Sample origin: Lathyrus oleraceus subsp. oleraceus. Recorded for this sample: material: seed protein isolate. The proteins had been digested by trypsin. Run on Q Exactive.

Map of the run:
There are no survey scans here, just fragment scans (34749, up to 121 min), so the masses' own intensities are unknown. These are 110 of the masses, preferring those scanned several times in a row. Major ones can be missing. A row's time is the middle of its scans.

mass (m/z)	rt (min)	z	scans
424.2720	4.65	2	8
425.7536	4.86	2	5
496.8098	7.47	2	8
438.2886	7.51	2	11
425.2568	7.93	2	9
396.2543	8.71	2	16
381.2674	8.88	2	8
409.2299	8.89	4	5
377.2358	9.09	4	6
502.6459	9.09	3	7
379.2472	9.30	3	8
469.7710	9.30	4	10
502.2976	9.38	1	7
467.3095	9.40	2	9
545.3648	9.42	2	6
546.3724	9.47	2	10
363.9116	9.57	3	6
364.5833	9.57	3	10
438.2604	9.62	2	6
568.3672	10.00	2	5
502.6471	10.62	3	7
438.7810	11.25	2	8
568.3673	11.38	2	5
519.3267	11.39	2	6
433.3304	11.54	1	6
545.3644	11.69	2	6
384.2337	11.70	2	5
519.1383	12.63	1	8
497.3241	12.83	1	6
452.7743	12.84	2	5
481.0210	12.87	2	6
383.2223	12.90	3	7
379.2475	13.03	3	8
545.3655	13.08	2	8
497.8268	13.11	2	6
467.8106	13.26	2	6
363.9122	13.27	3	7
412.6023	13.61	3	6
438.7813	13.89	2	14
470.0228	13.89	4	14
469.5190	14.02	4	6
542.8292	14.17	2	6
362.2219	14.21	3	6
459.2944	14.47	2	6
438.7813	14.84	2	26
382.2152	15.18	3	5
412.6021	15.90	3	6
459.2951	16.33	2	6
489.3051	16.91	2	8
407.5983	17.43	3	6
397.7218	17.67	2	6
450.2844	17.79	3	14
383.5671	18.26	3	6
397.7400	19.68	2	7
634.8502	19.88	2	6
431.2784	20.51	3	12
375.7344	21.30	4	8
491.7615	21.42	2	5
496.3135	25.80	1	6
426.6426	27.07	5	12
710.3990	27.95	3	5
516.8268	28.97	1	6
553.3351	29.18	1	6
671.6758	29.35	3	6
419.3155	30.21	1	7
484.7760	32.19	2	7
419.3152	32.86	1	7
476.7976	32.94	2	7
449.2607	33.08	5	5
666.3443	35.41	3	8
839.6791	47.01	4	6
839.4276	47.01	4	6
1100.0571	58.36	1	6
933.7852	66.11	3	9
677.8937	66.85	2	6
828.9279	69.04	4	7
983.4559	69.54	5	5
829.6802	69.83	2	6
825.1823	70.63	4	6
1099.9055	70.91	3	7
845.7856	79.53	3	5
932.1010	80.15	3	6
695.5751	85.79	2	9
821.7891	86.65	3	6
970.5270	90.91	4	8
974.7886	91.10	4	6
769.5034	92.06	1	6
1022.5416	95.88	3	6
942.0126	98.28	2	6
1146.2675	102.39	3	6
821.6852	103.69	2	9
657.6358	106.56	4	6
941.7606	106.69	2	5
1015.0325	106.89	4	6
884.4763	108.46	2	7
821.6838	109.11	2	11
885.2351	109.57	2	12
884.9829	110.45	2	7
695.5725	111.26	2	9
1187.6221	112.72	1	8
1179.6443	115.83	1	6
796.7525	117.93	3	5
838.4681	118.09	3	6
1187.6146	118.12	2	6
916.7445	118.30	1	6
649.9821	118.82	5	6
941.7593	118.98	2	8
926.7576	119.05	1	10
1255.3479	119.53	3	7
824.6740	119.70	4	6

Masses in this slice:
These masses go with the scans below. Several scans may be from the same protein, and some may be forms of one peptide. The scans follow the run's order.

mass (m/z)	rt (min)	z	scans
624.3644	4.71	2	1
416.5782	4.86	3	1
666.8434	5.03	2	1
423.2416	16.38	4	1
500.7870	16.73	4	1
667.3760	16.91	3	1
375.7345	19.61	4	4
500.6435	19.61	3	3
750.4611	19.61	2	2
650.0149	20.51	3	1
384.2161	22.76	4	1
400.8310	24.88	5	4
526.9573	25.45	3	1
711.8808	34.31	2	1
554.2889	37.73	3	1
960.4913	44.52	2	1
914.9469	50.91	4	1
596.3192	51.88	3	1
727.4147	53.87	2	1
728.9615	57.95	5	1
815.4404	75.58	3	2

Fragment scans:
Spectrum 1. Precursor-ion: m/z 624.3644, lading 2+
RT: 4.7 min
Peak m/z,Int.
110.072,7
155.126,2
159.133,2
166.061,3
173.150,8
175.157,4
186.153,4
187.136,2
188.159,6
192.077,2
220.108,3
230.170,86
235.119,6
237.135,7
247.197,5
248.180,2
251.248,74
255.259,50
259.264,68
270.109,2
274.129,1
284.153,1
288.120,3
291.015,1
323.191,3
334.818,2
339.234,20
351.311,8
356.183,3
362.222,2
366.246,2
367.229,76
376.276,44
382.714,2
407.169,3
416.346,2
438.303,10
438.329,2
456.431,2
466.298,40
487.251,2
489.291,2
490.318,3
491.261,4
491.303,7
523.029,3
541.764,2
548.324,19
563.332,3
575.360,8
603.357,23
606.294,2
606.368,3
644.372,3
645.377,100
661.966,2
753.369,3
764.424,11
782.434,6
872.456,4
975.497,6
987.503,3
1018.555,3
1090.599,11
Peak labels: 376.276 is y1 +K[TMT6plex] | 491.303 is y2 +D | 548.324 is y3 +G | 645.377 is y4 +P | 323.191 is y4 2+ | 782.434 is y5 +H | 367.229 is b1 +[TMT6plex]-H | 466.298 is b2 +V | 603.357 is b3 +H | 872.456 is b6 +PGD | 764.424 is y5-H2O | 382.714 is y5-H2O 2+ | 339.234 is a1 | 438.303 is a2 | 575.360 is a3 | 235.119 is internal HP | 237.135 is internal VH | 270.109 is internal PGD | 407.169 is internal HPGD | 110.072 is imm. H | 230.170 is cleaved tag
Sequences that fit:
1) [TMT6plex]-HVHPGDK[TMT6plex]	0.99
From: a variant or close relative of Dehydrin DHN2 (DHN2, P28640)

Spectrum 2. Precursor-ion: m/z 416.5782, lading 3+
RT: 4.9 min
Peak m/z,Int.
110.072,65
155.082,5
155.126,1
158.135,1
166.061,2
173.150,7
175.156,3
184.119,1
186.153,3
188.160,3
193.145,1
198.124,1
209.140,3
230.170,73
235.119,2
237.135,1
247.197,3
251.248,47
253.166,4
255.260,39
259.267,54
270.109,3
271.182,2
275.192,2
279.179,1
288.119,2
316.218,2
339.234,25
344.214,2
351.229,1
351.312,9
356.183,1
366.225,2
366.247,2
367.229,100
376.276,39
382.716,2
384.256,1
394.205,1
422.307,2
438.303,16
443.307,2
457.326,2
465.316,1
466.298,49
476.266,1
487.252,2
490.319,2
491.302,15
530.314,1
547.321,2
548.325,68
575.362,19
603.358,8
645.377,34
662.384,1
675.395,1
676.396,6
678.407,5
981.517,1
Same neutral mass as scan 1, at another charge and at about the same time. Shared peaks include scan 1's b1, b2, b3, y1, y2, y3 and y4.
Peak labels: 376.276 is y1 +K[TMT6plex] | 491.302 is y2 +D | 548.325 is y3 +G | 645.377 is y4 +P | 367.229 is b1 +[TMT6plex]-H | 184.119 is b1 2+ | 466.298 is b2 +V | 603.358 is b3 +H | 530.314 is y3-H2O | 382.716 is y5-H2O 2+ | 339.234 is a1 | 438.303 is a2 | 575.362 is a3 | 155.082 is internal PG | 209.140 is internal VH-CO | 235.119 is internal HP | 237.135 is internal VH | 270.109 is internal PGD | 110.072 is imm. H | 230.170 is cleaved tag
Sequences that fit:
1) [TMT6plex]-HVHPGDK[TMT6plex]	0.90
From: a variant or close relative of Dehydrin DHN2 (DHN2, P28640)

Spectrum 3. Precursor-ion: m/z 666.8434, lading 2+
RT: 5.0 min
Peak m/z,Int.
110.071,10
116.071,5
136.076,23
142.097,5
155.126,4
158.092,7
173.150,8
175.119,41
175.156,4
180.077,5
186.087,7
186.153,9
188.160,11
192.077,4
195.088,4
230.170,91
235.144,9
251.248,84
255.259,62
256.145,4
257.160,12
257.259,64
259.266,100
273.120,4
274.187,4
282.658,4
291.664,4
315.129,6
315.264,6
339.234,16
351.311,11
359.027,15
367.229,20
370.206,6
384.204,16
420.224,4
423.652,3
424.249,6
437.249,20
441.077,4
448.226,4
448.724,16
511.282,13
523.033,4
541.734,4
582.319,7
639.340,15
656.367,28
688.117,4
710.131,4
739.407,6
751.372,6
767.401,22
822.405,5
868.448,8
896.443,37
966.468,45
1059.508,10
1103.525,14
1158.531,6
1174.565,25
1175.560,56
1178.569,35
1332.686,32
Peak labels: 175.119 is y1 +R | 274.187 is y2 +V | 437.249 is y3 +Y | 751.372 is y6 +GQE | 822.405 is y7 +A | 966.468 is y9 +GS | 367.229 is b1 +[TMT6plex]-H | 424.249 is b2 +G | 511.282 is b3 +S | 582.319 is b4 +A | 639.340 is b5 +G | 767.401 is b6 +Q | 384.204 is b6 2+ | 896.443 is b7 +E | 448.724 is b7 2+ | 1059.508 is b8 +Y | 158.092 is y1-NH3 | 257.160 is y2-NH3 | 420.224 is y3-NH3 | 339.234 is a1 | 739.407 is a6 | 868.448 is a7 | 1332.686 is parent | 273.120 is internal GSAG | 315.129 is internal GQE | 110.071 is imm. H | 136.076 is imm. Y | 230.170 is cleaved tag
Sequences that fit:
1) [TMT6plex]-HGSAGQEYVR	0.90
From: a variant or close relative of Dehydrin DHN2 (DHN2, P28640)

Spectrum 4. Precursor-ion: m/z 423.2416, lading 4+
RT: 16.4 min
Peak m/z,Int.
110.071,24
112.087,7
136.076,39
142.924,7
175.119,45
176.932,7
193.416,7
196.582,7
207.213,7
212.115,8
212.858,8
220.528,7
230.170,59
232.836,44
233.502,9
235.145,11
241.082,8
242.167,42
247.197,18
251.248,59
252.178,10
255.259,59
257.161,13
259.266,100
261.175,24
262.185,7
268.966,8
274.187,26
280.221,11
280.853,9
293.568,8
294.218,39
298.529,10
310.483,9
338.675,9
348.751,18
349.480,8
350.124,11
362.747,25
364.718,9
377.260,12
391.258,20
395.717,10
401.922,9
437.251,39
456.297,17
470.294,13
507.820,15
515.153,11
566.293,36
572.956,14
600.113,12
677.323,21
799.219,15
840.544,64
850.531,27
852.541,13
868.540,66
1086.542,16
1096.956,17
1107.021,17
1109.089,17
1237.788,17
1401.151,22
Against scan 3, this peptide measures about 357.27 Da heavier. Shared peaks include that scan's y1, y2 and y3. Shifted by that mass: scan 3's b3 to 868.540 (b4 here).
Peak labels: 175.119 is y1 +R | 274.187 is y2 +V | 437.251 is y3 +Y | 566.293 is y4 +E | 294.218 is b1 2+ +[TMT6plex]-K[TMT6plex] | 362.747 is b2 2+ +H | 242.167 is b2 3+ | 391.258 is b3 2+ +G | 261.175 is b3 3+ | 868.540 is b4 +S | 470.294 is b5 2+ +A | 257.161 is y2-NH3 | 677.323 is y5-NH3 | 338.675 is y5-H2O 2+ | 850.531 is b4-H2O | 840.544 is a4 | 110.071 is imm. H | 112.087 is imm. R-NH3 | 136.076 is imm. Y | 230.170 is cleaved tag
Sequences that fit:
1) [TMT6plex]-K[TMT6plex]HGSAGQEYVR	0.99
From: a variant or close relative of Dehydrin DHN2 (DHN2, P28640)

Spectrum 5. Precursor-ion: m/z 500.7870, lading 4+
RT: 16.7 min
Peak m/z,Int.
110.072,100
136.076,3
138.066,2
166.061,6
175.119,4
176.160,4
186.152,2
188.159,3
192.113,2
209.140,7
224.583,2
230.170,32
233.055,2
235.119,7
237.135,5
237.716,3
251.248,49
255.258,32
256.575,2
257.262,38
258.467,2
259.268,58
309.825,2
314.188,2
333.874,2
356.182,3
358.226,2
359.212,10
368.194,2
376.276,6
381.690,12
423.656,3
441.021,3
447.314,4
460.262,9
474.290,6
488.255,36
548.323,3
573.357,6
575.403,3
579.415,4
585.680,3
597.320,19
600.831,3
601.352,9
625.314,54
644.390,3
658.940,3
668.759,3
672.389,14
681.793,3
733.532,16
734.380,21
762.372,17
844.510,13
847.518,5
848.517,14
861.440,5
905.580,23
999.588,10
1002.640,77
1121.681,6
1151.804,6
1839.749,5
Peak labels: 376.276 is y1 +K[TMT6plex] | 733.532 is y2 +K[TMT6plex] | 905.580 is y4 +GD | 1002.640 is y5 +P | 359.212 is b1 +[TMT6plex]-E | 488.255 is b2 +E | 625.314 is b3 +H | 762.372 is b4 +H | 381.690 is b4 2+ | 861.440 is b5 +V | 1121.681 is y6-H2O | 460.262 is a2 | 597.320 is a3 | 734.380 is a4 | 209.140 is internal HV-CO | 235.119 is internal HP | 237.135 is internal HV | 110.072 is imm. H | 230.170 is cleaved tag
Sequences that fit:
1) [TMT6plex]-EEHHVHPGDK[TMT6plex]K[TMT6plex]	0.99
From: a variant or close relative of Dehydrin DHN2 (DHN2, P28640)

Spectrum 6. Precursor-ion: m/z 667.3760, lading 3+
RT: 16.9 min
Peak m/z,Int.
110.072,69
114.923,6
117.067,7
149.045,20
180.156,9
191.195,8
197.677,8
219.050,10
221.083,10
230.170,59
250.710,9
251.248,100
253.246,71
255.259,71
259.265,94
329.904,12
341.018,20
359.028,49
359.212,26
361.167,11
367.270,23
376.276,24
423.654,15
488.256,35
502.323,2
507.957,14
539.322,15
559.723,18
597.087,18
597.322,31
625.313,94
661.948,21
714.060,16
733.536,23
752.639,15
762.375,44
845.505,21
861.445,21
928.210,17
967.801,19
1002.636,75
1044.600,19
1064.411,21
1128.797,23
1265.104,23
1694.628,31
Same neutral mass as scan 5, in a different charge state and at about the same time. The peaks in common include that scan's b1, b2, b3, b4, b5, y1, y2 and y5.
Peak labels: 376.276 is y1 +K[TMT6plex] | 733.536 is y2 +K[TMT6plex] | 367.270 is y2 2+ | 1002.636 is y5 +PGD | 359.212 is b1 +[TMT6plex]-E | 488.256 is b2 +E | 625.313 is b3 +H | 762.375 is b4 +H | 861.445 is b5 +V | 597.322 is a3 | 110.072 is imm. H | 230.170 is cleaved tag
Sequences that fit:
1) [TMT6plex]-EEHHVHPGDK[TMT6plex]K[TMT6plex]	0.90
From: a variant or close relative of Dehydrin DHN2 (DHN2, P28640)

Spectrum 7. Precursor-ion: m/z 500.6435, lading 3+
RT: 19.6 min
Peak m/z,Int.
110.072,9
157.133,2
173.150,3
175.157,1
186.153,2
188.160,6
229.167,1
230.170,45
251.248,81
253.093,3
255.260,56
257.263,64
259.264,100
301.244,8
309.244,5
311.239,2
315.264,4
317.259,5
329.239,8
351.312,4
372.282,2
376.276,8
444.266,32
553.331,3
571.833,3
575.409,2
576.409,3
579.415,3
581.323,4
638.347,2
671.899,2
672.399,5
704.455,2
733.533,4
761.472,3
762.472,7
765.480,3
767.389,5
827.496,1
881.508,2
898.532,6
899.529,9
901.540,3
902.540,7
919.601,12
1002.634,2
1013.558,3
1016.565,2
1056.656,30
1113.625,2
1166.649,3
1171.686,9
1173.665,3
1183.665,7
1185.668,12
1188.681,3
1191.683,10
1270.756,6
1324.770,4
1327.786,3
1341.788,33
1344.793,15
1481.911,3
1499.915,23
Peak labels: 376.276 is y1 +K[TMT6plex] | 733.533 is y2 +K[TMT6plex] | 919.601 is y4 +GE | 1056.656 is y5 +H | 1171.686 is y6 +D | 329.239 is b1 +[TMT6plex]-V | 444.266 is b2 +D | 581.323 is b3 +H | 638.347 is b4 +G | 767.389 is b5 +E | 301.244 is a1 | 553.331 is a3 | 1499.915 is parent | 110.072 is imm. H | 230.170 is cleaved tag
Sequences that fit:
1) [TMT6plex]-VDHGEK[TMT6plex]K[TMT6plex]	0.99
From: Dehydrin DHN2 (DHN2, P28640) (or a close relative)

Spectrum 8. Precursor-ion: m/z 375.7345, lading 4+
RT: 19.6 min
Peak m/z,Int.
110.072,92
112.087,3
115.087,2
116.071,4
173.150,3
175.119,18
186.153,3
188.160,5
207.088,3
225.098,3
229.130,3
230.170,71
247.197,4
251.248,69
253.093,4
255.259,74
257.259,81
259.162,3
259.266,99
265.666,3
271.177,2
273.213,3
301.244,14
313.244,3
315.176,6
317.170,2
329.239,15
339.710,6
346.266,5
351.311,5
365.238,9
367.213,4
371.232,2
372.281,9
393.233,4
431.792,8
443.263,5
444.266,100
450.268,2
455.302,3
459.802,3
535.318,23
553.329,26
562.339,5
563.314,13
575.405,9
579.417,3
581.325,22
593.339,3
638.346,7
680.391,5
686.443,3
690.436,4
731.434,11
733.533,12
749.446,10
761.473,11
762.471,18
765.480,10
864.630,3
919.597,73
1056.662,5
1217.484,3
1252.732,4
Same neutral mass as scan 7, at another charge and at about the same time. Shared peaks include scan 7's b1, b2, b3, b4, y2, y4 and y5.
Peak labels: 733.533 is y2 +K[TMT6plex]K[TMT6plex] | 431.792 is y3 2+ +E | 919.597 is y4 +G | 1056.662 is y5 +H | 329.239 is b1 +[TMT6plex]-V | 444.266 is b2 +D | 581.325 is b3 +H | 638.346 is b4 +G | 563.314 is b3-H2O | 301.244 is a1 | 553.329 is a3 | 371.232 is parent-H2O 4+ | 110.072 is imm. H | 230.170 is cleaved tag
Sequences that fit:
1) [TMT6plex]-VDHGEK[TMT6plex]K[TMT6plex]	0.99
From: Dehydrin DHN2 (DHN2, P28640) (or a close relative)

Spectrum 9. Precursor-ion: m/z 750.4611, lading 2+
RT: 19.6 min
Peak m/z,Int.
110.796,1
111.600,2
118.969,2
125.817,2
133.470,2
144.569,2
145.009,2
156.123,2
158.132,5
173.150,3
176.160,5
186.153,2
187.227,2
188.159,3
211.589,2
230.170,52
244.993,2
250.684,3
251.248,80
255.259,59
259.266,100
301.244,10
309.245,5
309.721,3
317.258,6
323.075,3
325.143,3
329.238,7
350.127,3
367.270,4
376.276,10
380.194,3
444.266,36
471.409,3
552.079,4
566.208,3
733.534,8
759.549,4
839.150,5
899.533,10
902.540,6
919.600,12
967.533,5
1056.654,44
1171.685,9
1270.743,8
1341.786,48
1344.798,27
Same neutral mass as scan 7, at another charge and at about the same time. Shared peaks include that scan's b1, b2, y1, y2, y4, y5 and y6.
Peak labels: 376.276 is y1 +K[TMT6plex] | 733.534 is y2 +K[TMT6plex] | 919.600 is y4 +GE | 1056.654 is y5 +H | 1171.685 is y6 +D | 329.238 is b1 +[TMT6plex]-V | 444.266 is b2 +D | 301.244 is a1 | 230.170 is cleaved tag
Sequences that fit:
1) [TMT6plex]-VDHGEK[TMT6plex]K[TMT6plex]	0.98
From: Dehydrin DHN2 (DHN2, P28640) (or a close relative)

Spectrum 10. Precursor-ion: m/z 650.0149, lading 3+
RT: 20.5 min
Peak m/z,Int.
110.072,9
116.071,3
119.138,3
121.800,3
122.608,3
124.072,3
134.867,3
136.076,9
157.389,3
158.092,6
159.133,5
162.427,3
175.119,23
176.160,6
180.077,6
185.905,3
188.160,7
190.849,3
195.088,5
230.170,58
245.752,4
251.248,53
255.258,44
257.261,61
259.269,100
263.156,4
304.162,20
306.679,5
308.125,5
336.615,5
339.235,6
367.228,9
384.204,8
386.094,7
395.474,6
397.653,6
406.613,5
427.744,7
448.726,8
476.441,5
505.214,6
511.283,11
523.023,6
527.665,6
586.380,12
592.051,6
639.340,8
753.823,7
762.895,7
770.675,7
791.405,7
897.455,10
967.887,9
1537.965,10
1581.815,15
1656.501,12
Peak labels: 175.119 is y1 +R | 304.162 is y2 +E | 762.895 is y11 2+ | 1581.815 is y12 +G | 791.405 is y12 2+ | 367.228 is b1 +[TMT6plex]-H | 511.283 is b3 +GS | 639.340 is b5 +AG | 384.204 is b6 2+ +Q | 448.726 is b7 2+ +E | 158.092 is y1-NH3 | 339.235 is a1 | 586.380 is internal VK[TMT6plex]E | 110.072 is imm. H | 136.076 is imm. Y | 230.170 is cleaved tag
Sequences that fit:
1) [TMT6plex]-HGSAGQEYVK[TMT6plex]EER	0.99
From: Dehydrin DHN2 (DHN2, P28640)

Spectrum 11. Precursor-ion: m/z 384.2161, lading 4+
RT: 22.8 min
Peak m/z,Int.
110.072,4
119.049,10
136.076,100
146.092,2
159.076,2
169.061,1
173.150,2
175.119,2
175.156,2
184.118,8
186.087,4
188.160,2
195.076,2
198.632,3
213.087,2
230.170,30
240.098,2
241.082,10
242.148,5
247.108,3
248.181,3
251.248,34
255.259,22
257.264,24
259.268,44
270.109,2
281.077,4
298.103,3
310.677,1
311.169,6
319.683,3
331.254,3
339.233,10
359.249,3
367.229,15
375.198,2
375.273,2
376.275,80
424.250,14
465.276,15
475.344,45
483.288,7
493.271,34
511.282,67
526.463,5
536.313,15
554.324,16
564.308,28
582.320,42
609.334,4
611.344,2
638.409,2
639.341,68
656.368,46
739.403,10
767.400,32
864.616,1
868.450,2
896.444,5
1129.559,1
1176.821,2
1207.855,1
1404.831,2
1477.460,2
Against scan 10, this peptide measures about 414.19 Da lighter. Shared peaks include that scan's b1, b3 and b5.
Peak labels: 376.275 is y1 +K[TMT6plex] | 475.344 is y2 +V | 638.409 is y3 +Y | 367.229 is b1 +[TMT6plex]-H | 184.118 is b1 2+ | 424.250 is b2 +G | 511.282 is b3 +S | 582.320 is b4 +A | 639.341 is b5 +G | 767.400 is b6 +Q | 896.444 is b7 +E | 359.249 is y1-NH3 | 493.271 is b3-H2O | 564.308 is b4-H2O | 311.169 is b5-H2O 2+ | 375.198 is b6-H2O 2+ | 339.233 is a1 | 483.288 is a3 | 554.324 is a4 | 611.344 is a5 | 739.403 is a6 | 868.450 is a7 | 159.076 is internal SA | 186.087 is internal GQ | 110.072 is imm. H | 136.076 is imm. Y | 230.170 is cleaved tag
Sequences that fit:
1) [TMT6plex]-HGSAGQEYVK[TMT6plex]	0.99
From: Dehydrin DHN2 (DHN2, P28640)

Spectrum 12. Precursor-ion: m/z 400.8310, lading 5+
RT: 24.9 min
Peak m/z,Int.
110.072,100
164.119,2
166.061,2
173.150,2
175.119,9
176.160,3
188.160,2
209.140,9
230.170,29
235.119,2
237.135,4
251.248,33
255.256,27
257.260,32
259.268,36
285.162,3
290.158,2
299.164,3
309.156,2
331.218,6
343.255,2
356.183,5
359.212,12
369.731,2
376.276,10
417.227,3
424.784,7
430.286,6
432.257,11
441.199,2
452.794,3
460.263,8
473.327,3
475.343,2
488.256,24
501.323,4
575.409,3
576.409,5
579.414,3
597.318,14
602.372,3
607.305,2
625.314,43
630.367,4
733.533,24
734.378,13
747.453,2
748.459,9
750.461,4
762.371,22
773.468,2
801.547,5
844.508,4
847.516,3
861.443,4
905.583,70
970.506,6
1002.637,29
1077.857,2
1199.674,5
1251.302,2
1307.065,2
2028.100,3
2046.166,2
Same neutral mass as scan 5, in a different charge state, but 8 min later. Recurring here: that scan's b2, b3, b4, b5, y1, y2, y4 and y5.
Peak labels: 376.276 is y1 +K[TMT6plex] | 733.533 is y2 +K[TMT6plex] | 424.784 is y3 2+ +D | 905.583 is y4 +G | 1002.637 is y5 +P | 359.212 is b1 +[TMT6plex]-E | 488.256 is b2 +E | 625.314 is b3 +H | 762.371 is b4 +H | 861.443 is b5 +V | 607.305 is b3-H2O | 331.218 is a1 | 460.263 is a2 | 597.318 is a3 | 734.378 is a4 | 209.140 is internal HV-CO | 235.119 is internal HP | 237.135 is internal HV | 110.072 is imm. H | 230.170 is cleaved tag
Sequences that fit:
1) [TMT6plex]-EEHHVHPGDK[TMT6plex]K[TMT6plex]	0.99
From: a variant or close relative of Dehydrin DHN2 (DHN2, P28640)

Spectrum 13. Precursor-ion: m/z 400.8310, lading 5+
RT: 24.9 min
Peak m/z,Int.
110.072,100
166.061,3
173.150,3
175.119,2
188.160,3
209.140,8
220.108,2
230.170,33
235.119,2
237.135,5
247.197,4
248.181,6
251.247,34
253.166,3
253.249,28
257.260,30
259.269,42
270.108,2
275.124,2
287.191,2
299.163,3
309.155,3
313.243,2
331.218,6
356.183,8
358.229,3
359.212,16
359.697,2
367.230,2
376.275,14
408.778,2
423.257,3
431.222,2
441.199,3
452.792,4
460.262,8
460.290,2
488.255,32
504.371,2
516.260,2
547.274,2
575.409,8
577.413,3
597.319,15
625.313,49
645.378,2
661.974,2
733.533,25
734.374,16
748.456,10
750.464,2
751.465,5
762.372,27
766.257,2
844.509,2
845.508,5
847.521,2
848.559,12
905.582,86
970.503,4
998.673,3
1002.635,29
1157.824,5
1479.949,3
Same precursor as scan 12 and at about the same time. Shared peaks include that scan's b1, b2, b3, b4, y1, y2, y4 and y5.
Peak labels: 376.275 is y1 +K[TMT6plex] | 733.533 is y2 +K[TMT6plex] | 848.559 is y3 +D | 905.582 is y4 +G | 1002.635 is y5 +P | 359.212 is b1 +[TMT6plex]-E | 488.255 is b2 +E | 625.313 is b3 +H | 762.372 is b4 +H | 431.222 is b5 2+ +V | 331.218 is a1 | 460.262 is a2 | 597.319 is a3 | 734.374 is a4 | 209.140 is internal HV-CO | 235.119 is internal HP | 237.135 is internal HV | 270.108 is internal PGD | 275.124 is internal HH | 110.072 is imm. H | 230.170 is cleaved tag
Sequences that fit:
1) [TMT6plex]-EEHHVHPGDK[TMT6plex]K[TMT6plex]	0.99
From: a variant or close relative of Dehydrin DHN2 (DHN2, P28640)

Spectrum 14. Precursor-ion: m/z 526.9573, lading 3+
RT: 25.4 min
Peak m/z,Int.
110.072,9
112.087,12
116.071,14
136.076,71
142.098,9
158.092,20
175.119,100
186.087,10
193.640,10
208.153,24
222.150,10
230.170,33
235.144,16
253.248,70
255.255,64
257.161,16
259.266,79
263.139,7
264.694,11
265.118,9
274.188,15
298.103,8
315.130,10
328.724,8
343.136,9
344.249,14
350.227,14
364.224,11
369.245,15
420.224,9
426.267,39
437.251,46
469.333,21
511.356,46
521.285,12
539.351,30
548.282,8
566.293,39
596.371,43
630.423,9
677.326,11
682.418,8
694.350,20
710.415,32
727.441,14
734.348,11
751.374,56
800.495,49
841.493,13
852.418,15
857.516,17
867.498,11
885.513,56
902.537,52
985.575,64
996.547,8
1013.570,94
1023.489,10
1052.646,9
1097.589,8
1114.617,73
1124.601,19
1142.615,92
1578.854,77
Peak labels: 175.119 is y1 +R | 274.188 is y2 +V | 437.251 is y3 +Y | 566.293 is y4 +E | 694.350 is y5 +Q | 751.374 is y6 +G | 852.418 is y7 +T | 1023.489 is y9 +GN | 193.640 is b1 2+ +[TMT6plex]-R | 222.150 is b2 2+ +G | 727.441 is b5 +IGN | 364.224 is b5 2+ | 885.513 is b7 +TG | 1013.570 is b8 +Q | 1142.615 is b9 +E | 158.092 is y1-NH3 | 257.161 is y2-NH3 | 420.224 is y3-NH3 | 548.282 is y4-H2O | 677.326 is y5-NH3 | 734.348 is y6-NH3 | 426.267 is b2-NH3 | 539.351 is b3-NH3 | 596.371 is b4-NH3 | 710.415 is b5-NH3 | 867.498 is b7-H2O | 996.547 is b8-NH3 | 1124.601 is b9-H2O | 857.516 is a7 | 985.575 is a8 | 1114.617 is a9 | 521.285 is parent-NH3 3+ | 1578.854 is parent | 186.087 is internal GQ | 235.144 is internal YV-CO | 263.139 is internal YV | 315.130 is internal GQE | 112.087 is imm. R-NH3 | 136.076 is imm. Y | 230.170 is cleaved tag
Sequences that fit:
1) [TMT6plex]-RGIGNTGQEYVR	0.99
From: Dehydrin DHN2 (DHN2, P28640)

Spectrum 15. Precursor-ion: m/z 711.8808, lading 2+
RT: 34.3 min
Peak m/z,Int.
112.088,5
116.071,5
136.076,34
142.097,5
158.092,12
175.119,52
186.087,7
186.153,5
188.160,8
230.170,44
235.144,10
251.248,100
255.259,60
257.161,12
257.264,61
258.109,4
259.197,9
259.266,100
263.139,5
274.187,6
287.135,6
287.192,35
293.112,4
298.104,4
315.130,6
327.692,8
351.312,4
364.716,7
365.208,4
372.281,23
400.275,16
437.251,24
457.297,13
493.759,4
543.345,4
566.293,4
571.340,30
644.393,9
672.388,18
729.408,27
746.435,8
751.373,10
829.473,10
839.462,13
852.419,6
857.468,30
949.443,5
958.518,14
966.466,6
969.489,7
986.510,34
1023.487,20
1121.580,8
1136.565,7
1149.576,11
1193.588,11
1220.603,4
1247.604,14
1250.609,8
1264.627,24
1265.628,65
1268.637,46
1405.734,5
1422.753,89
Compared with scan 14, this peptide measures about 156.10 Da lighter. Recurring here: that scan's y1, y2, y3, y4, y6, y7 and y9. Shifted by that mass: that scan's b5 to 571.340 (b4 here), b7 to 729.408 (b6 here), b8 to 857.468 (b7 here), b9 to 986.510 (b8 here).
Peak labels: 175.119 is y1 +R | 274.187 is y2 +V | 437.251 is y3 +Y | 566.293 is y4 +E | 751.373 is y6 +GQ | 852.419 is y7 +T | 966.466 is y8 +N | 1023.487 is y9 +G | 1136.565 is y10 +I | 287.192 is b1 +[TMT6plex]-G | 400.275 is b2 +I | 457.297 is b3 +G | 571.340 is b4 +N | 672.388 is b5 +T | 729.408 is b6 +G | 857.468 is b7 +Q | 986.510 is b8 +E | 1149.576 is b9 +Y | 158.092 is y1-NH3 | 257.161 is y2-NH3 | 949.443 is y8-NH3 | 839.462 is b7-H2O | 969.489 is b8-NH3 | 259.197 is a1 | 372.281 is a2 | 543.345 is a4 | 644.393 is a5 | 829.473 is a7 | 958.518 is a8 | 1121.580 is a9 | 1422.753 is parent | 287.135 is internal TGQ | 315.130 is internal GQE | 112.088 is imm. R-NH3 | 136.076 is imm. Y | 230.170 is cleaved tag
Sequences that fit:
1) [TMT6plex]-GIGNTGQEYVR	0.99
From: Dehydrin DHN2 (DHN2, P28640) (or a close relative)

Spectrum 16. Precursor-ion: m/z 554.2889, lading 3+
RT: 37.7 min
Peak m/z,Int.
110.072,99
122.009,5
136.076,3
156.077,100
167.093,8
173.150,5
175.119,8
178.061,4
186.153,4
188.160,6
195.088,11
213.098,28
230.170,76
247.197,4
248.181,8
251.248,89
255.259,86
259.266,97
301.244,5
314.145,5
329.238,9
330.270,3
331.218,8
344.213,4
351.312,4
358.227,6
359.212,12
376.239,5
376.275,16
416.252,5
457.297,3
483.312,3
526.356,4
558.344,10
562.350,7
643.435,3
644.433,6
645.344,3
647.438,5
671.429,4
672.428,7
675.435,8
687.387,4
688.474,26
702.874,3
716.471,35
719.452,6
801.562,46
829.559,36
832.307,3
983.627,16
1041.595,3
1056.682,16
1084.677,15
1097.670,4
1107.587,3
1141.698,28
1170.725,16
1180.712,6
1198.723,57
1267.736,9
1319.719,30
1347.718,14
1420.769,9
Peak labels: 156.077 is y1 +H | 213.098 is y2 +G | 314.145 is y3 +T | 832.307 is y9 | 359.212 is b1 +[+229.1629]-E | 716.471 is b2 +K[+229.1629] | 829.559 is b3 +L | 983.627 is b5 +PG | 1084.677 is b6 +T | 1141.698 is b7 +G | 1198.723 is b8 +G | 1347.718 is b9 +C[+45.9877] | 195.088 is y2-H2O | 483.312 is b5-H2O 2+ | 562.350 is b7-H2O 2+ | 1180.712 is b8-H2O | 331.218 is a1 | 688.474 is a2 | 801.562 is a3 | 1056.682 is a6 | 1170.725 is a8 | 1319.719 is a9 | 110.072 is imm. H | 230.170 is cleaved tag
Sequences that fit:
1) [+229.1629]-EK[+229.1629]LPGTGGC[+45.9877]TGH	0.90
From: Dehydrin DHN2 (DHN2, P28640) (or a close relative)

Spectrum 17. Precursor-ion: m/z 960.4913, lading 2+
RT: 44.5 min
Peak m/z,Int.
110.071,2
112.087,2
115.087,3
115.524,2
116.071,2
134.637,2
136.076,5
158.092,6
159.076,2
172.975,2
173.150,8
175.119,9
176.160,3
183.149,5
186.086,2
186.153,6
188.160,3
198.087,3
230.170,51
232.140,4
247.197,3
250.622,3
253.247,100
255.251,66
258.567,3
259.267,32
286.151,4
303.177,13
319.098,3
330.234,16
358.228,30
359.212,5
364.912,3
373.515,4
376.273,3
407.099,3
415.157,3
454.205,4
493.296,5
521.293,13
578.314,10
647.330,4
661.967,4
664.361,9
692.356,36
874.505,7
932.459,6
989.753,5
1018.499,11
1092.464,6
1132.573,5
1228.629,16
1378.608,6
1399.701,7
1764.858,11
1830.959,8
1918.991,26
Peak labels: 175.119 is y1 +R | 232.140 is y2 +G | 303.177 is y3 +A | 1018.499 is y12 | 1228.629 is y14 +PI | 1399.701 is y16 +GN | 358.228 is b1 +[TMT6plex]-Q | 521.293 is b2 +Y | 578.314 is b3 +G | 692.356 is b4 +N | 158.092 is y1-NH3 | 286.151 is y3-NH3 | 330.234 is a1 | 493.296 is a2 | 664.361 is a4 | 112.087 is imm. R-NH3 | 136.076 is imm. Y | 230.170 is cleaved tag
Sequences that fit:
1) [TMT6plex]-QYGNPISGGGGLTGEAGR	0.90
From: Dehydrin DHN2 (DHN2, P28640) (or a close relative)

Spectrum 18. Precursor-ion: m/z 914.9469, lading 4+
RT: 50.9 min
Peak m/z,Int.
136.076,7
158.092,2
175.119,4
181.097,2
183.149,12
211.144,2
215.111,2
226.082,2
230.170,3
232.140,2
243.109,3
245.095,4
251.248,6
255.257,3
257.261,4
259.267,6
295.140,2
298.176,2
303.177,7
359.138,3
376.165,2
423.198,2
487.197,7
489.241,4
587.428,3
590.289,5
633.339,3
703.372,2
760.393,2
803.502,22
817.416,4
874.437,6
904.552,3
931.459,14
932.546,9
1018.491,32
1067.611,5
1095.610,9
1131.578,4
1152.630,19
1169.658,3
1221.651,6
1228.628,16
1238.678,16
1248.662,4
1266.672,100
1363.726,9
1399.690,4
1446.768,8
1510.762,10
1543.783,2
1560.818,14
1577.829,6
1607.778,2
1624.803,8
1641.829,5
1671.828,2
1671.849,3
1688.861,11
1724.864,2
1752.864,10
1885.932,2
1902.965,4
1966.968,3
Relative to scan 17, the neutral mass is about 1736.79 Da heavier. The peaks in common include scan 17's y1, y2, y3, y12, y14 and y16.
Peak labels: 175.119 is y1 +R | 232.140 is y2 +G | 303.177 is y3 +A | 489.241 is y5 +GE | 590.289 is y6 +T | 703.372 is y7 +L | 760.393 is y8 +G | 817.416 is y9 +G | 874.437 is y10 +G | 931.459 is y11 +G | 1018.491 is y12 +S | 1131.578 is y13 +I | 1228.628 is y14 +P | 1399.690 is y16 +GN | 587.428 is b1 +[TMT6plex]-K[TMT6plex] | 803.502 is b3 +TD | 932.546 is b4 +E | 1095.610 is b5 +Y | 1152.630 is b6 +G | 1266.672 is b7 +N | 1363.726 is b8 +P | 1510.762 is b9 +M[Oxidation] | 1624.803 is b10 +N | 1752.864 is b11 +Q | 1966.968 is b13 +VD | 158.092 is y1-NH3 | 215.111 is y2-NH3 | 1248.662 is b7-H2O | 1446.768 is b9-CH4SO | 1607.778 is b10-NH3 | 1688.861 is b11-CH4SO | 1902.965 is b13-CH4SO | 904.552 is a4 | 1067.611 is a5 | 1238.678 is a7 | 1724.864 is a11 | 183.149 is internal PI-CO | 211.144 is internal PI | 243.109 is internal NQ | 245.095 is internal PM[Oxidation] | 298.176 is internal PIS | 359.138 is internal NPM[Oxidation] | 487.197 is internal PM[Oxidation]NQ | 136.076 is imm. Y | 230.170 is cleaved tag
Sequences that fit:
1) [TMT6plex]-K[TMT6plex]TDEYGNPM[Oxidation]NQVDQYGNPISGGGGLTGEAGR	0.99
From: Dehydrin DHN2 (DHN2, P28640)

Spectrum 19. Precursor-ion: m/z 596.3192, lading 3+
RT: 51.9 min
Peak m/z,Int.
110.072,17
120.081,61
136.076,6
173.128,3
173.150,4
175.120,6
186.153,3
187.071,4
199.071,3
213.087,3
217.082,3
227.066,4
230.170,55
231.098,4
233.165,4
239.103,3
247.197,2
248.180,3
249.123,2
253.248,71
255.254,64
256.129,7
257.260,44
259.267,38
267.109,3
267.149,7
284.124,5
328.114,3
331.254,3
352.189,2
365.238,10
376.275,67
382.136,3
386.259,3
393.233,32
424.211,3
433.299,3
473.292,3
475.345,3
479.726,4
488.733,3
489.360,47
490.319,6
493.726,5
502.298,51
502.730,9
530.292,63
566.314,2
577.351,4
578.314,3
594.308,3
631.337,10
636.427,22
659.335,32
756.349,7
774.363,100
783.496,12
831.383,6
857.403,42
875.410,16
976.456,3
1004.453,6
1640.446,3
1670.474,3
Peak labels: 376.275 is y1 +K[TMT6plex] | 489.360 is y2 +I | 636.427 is y3 +F | 783.496 is y4 +F | 393.233 is b1 +[TMT6plex]-Y | 530.292 is b2 +H | 659.335 is b3 +E | 774.363 is b4 +D | 875.410 is b5 +T | 1004.453 is b6 +E | 502.730 is b6 2+ | 756.349 is b4-H2O | 857.403 is b5-H2O | 493.726 is b6-H2O 2+ | 365.238 is a1 | 502.298 is a2 | 631.337 is a3 | 976.456 is a6 | 199.071 is internal DT-H2O | 213.087 is internal TE-H2O | 217.082 is internal DT | 231.098 is internal TE | 267.109 is internal HE | 382.136 is internal HED | 110.072 is imm. H | 120.081 is imm. F | 136.076 is imm. Y | 230.170 is cleaved tag
Sequences that fit:
1) [TMT6plex]-YHEDTEFFIK[TMT6plex]	0.99
From: Cupin type-2 domain-containing protein (KIW84_030381, A0A9D4XPH6)

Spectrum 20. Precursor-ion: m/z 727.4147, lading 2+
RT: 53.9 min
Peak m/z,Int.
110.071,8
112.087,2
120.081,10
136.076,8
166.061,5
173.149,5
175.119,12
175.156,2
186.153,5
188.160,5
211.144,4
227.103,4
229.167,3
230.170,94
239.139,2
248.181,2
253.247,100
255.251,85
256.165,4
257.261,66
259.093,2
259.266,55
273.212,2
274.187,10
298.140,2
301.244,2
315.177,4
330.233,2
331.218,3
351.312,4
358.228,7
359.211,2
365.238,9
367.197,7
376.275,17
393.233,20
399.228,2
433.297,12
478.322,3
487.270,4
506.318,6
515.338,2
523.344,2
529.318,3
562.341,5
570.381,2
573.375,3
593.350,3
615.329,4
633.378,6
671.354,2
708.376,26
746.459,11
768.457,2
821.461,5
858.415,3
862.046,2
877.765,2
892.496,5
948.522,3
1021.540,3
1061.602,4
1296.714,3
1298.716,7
Peak labels: 376.275 is y1 +K[TMT6plex] | 433.297 is y2 +G | 562.341 is y3 +E | 633.378 is y4 +A | 746.459 is y5 +L | 948.522 is y7 +SD | 1061.602 is y8 +L | 393.233 is b1 +[TMT6plex]-Y | 506.318 is b2 +L | 593.350 is b3 +S | 708.376 is b4 +D | 821.461 is b5 +L | 892.496 is b6 +A | 1021.540 is b7 +E | 365.238 is a1 | 478.322 is a2 | 136.076 is imm. Y | 230.170 is cleaved tag
Sequences that fit:
1) [TMT6plex]-YLSDLAEGK[TMT6plex]	0.90
From: Proteasome assembly chaperone 2 (KIW84_075590, A0A9D4VWW1)

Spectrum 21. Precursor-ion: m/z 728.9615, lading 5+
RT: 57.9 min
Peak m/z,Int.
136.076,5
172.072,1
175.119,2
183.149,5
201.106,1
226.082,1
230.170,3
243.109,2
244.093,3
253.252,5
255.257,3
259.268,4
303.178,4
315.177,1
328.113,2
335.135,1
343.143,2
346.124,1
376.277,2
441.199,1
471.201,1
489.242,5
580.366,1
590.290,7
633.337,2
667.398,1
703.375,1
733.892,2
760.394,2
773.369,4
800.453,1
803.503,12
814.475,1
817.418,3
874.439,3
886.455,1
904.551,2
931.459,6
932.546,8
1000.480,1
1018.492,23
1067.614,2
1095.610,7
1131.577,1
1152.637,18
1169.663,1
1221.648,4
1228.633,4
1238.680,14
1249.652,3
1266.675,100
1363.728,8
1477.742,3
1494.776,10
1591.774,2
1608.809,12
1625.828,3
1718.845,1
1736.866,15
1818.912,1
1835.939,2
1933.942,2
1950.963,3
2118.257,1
Compared with scan 18, the neutral mass is about 15.99 Da lighter. The peaks in common include that scan's y7, y8, y9, y10, y11, y12, y13 and y14. Shifted by that mass: that scan's b9 to 1494.776, b10 to 1608.809, b11 to 1736.866, b13 to 1950.963.
Peak labels: 175.119 is y1 +R | 303.178 is y3 +AG | 489.242 is y5 +GE | 590.290 is y6 +T | 703.375 is y7 +L | 760.394 is y8 +G | 817.418 is y9 +G | 874.439 is y10 +G | 931.459 is y11 +G | 1018.492 is y12 +S | 1131.577 is y13 +I | 1228.633 is y14 +P | 803.503 is b3 +[TMT6plex]-K[TMT6plex]TD | 932.546 is b4 +E | 1095.610 is b5 +Y | 1152.637 is b6 +G | 1266.675 is b7 +N | 1363.728 is b8 +P | 1494.776 is b9 +M | 1608.809 is b10 +N | 1736.866 is b11 +Q | 1835.939 is b12 +V | 1950.963 is b13 +D | 1000.480 is y12-H2O | 773.369 is y17-NH3 2+ | 1249.652 is b7-NH3 | 1477.742 is b9-NH3 | 1591.774 is b10-NH3 | 1718.845 is b11-H2O | 1818.912 is b12-NH3 | 1933.942 is b13-NH3 | 904.551 is a4 | 1067.614 is a5 | 1238.680 is a7 | 172.072 is internal GN | 243.109 is internal NQ | 244.093 is internal DQ | 328.113 is internal TDE-H2O | 335.135 is internal YGN | 343.143 is internal NPM | 346.124 is internal TDE | 471.201 is internal PMNQ | 136.076 is imm. Y | 230.170 is cleaved tag
Sequences that fit:
1) [TMT6plex]-K[TMT6plex]TDEYGNPMNQVDQYGNPISGGGGLTGEAGR	0.99
From: Dehydrin DHN2 (DHN2, P28640)

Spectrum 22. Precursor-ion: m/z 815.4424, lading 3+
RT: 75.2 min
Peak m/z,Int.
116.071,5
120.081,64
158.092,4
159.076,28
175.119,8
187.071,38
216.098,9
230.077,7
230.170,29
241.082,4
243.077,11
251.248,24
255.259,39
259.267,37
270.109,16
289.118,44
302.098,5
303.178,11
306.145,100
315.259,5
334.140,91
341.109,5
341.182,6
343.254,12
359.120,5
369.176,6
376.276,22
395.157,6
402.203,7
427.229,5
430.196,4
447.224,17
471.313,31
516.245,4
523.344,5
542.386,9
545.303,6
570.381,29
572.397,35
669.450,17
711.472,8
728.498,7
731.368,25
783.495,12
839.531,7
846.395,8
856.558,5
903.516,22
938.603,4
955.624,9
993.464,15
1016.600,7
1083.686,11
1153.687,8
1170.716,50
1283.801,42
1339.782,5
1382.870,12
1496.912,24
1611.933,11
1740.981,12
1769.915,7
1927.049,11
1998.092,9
Peak labels: none made
Sequences that fit: unknown

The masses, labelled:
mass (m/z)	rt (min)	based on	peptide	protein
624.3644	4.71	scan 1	[TMT6plex]-HVHPGDK[TMT6plex]	a variant or close relative of DHN2
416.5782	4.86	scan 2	[TMT6plex]-HVHPGDK[TMT6plex]	a variant or close relative of DHN2
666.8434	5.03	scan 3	[TMT6plex]-HGSAGQEYVR	a variant or close relative of DHN2
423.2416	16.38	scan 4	[TMT6plex]-K[TMT6plex]HGSAGQEYVR	a variant or close relative of DHN2
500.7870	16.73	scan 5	[TMT6plex]-EEHHVHPGDK[TMT6plex]K[TMT6plex]	a variant or close relative of DHN2
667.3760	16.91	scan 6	[TMT6plex]-EEHHVHPGDK[TMT6plex]K[TMT6plex]	a variant or close relative of DHN2
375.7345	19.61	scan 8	[TMT6plex]-VDHGEK[TMT6plex]K[TMT6plex]	DHN2 (or a close relative)
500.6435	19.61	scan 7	[TMT6plex]-VDHGEK[TMT6plex]K[TMT6plex]	DHN2 (or a close relative)
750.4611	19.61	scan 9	[TMT6plex]-VDHGEK[TMT6plex]K[TMT6plex]	DHN2 (or a close relative)
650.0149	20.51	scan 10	[TMT6plex]-HGSAGQEYVK[TMT6plex]EER	DHN2
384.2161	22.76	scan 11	[TMT6plex]-HGSAGQEYVK[TMT6plex]	DHN2
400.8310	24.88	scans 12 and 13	[TMT6plex]-EEHHVHPGDK[TMT6plex]K[TMT6plex]	a variant or close relative of DHN2
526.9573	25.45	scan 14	[TMT6plex]-RGIGNTGQEYVR	DHN2
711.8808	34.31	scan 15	[TMT6plex]-GIGNTGQEYVR	DHN2 (or a close relative)
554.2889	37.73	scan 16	[+229.1629]-EK[+229.1629]LPGTGGC[+45.9877]TGH	DHN2 (or a close relative)
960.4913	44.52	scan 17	[TMT6plex]-QYGNPISGGGGLTGEAGR	DHN2 (or a close relative)
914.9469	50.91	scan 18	[TMT6plex]-K[TMT6plex]TDEYGNPM[Oxidation]NQVDQYGNPISGGGGLTGEAGR	DHN2
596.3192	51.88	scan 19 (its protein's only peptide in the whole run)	[TMT6plex]-YHEDTEFFIK[TMT6plex]	Cupin type-2 domain-containing protein (A0A9D4XPH6) (rests on one peptide)
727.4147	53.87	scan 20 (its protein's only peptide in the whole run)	[TMT6plex]-YLSDLAEGK[TMT6plex]	Proteasome assembly chaperone 2 (A0A9D4VWW1) (rests on one peptide)
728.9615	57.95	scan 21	[TMT6plex]-K[TMT6plex]TDEYGNPMNQVDQYGNPISGGGGLTGEAGR	DHN2
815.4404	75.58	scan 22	not assigned	-

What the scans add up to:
- Scans 1, 2, 3, 4, 5, 6, 7, 8, 9, 10, 11, 12, 13, 14, 15, 16, 17, 18 and 21: 12 peptides of Dehydrin DHN2 (DHN2, P28640) or of its close relatives.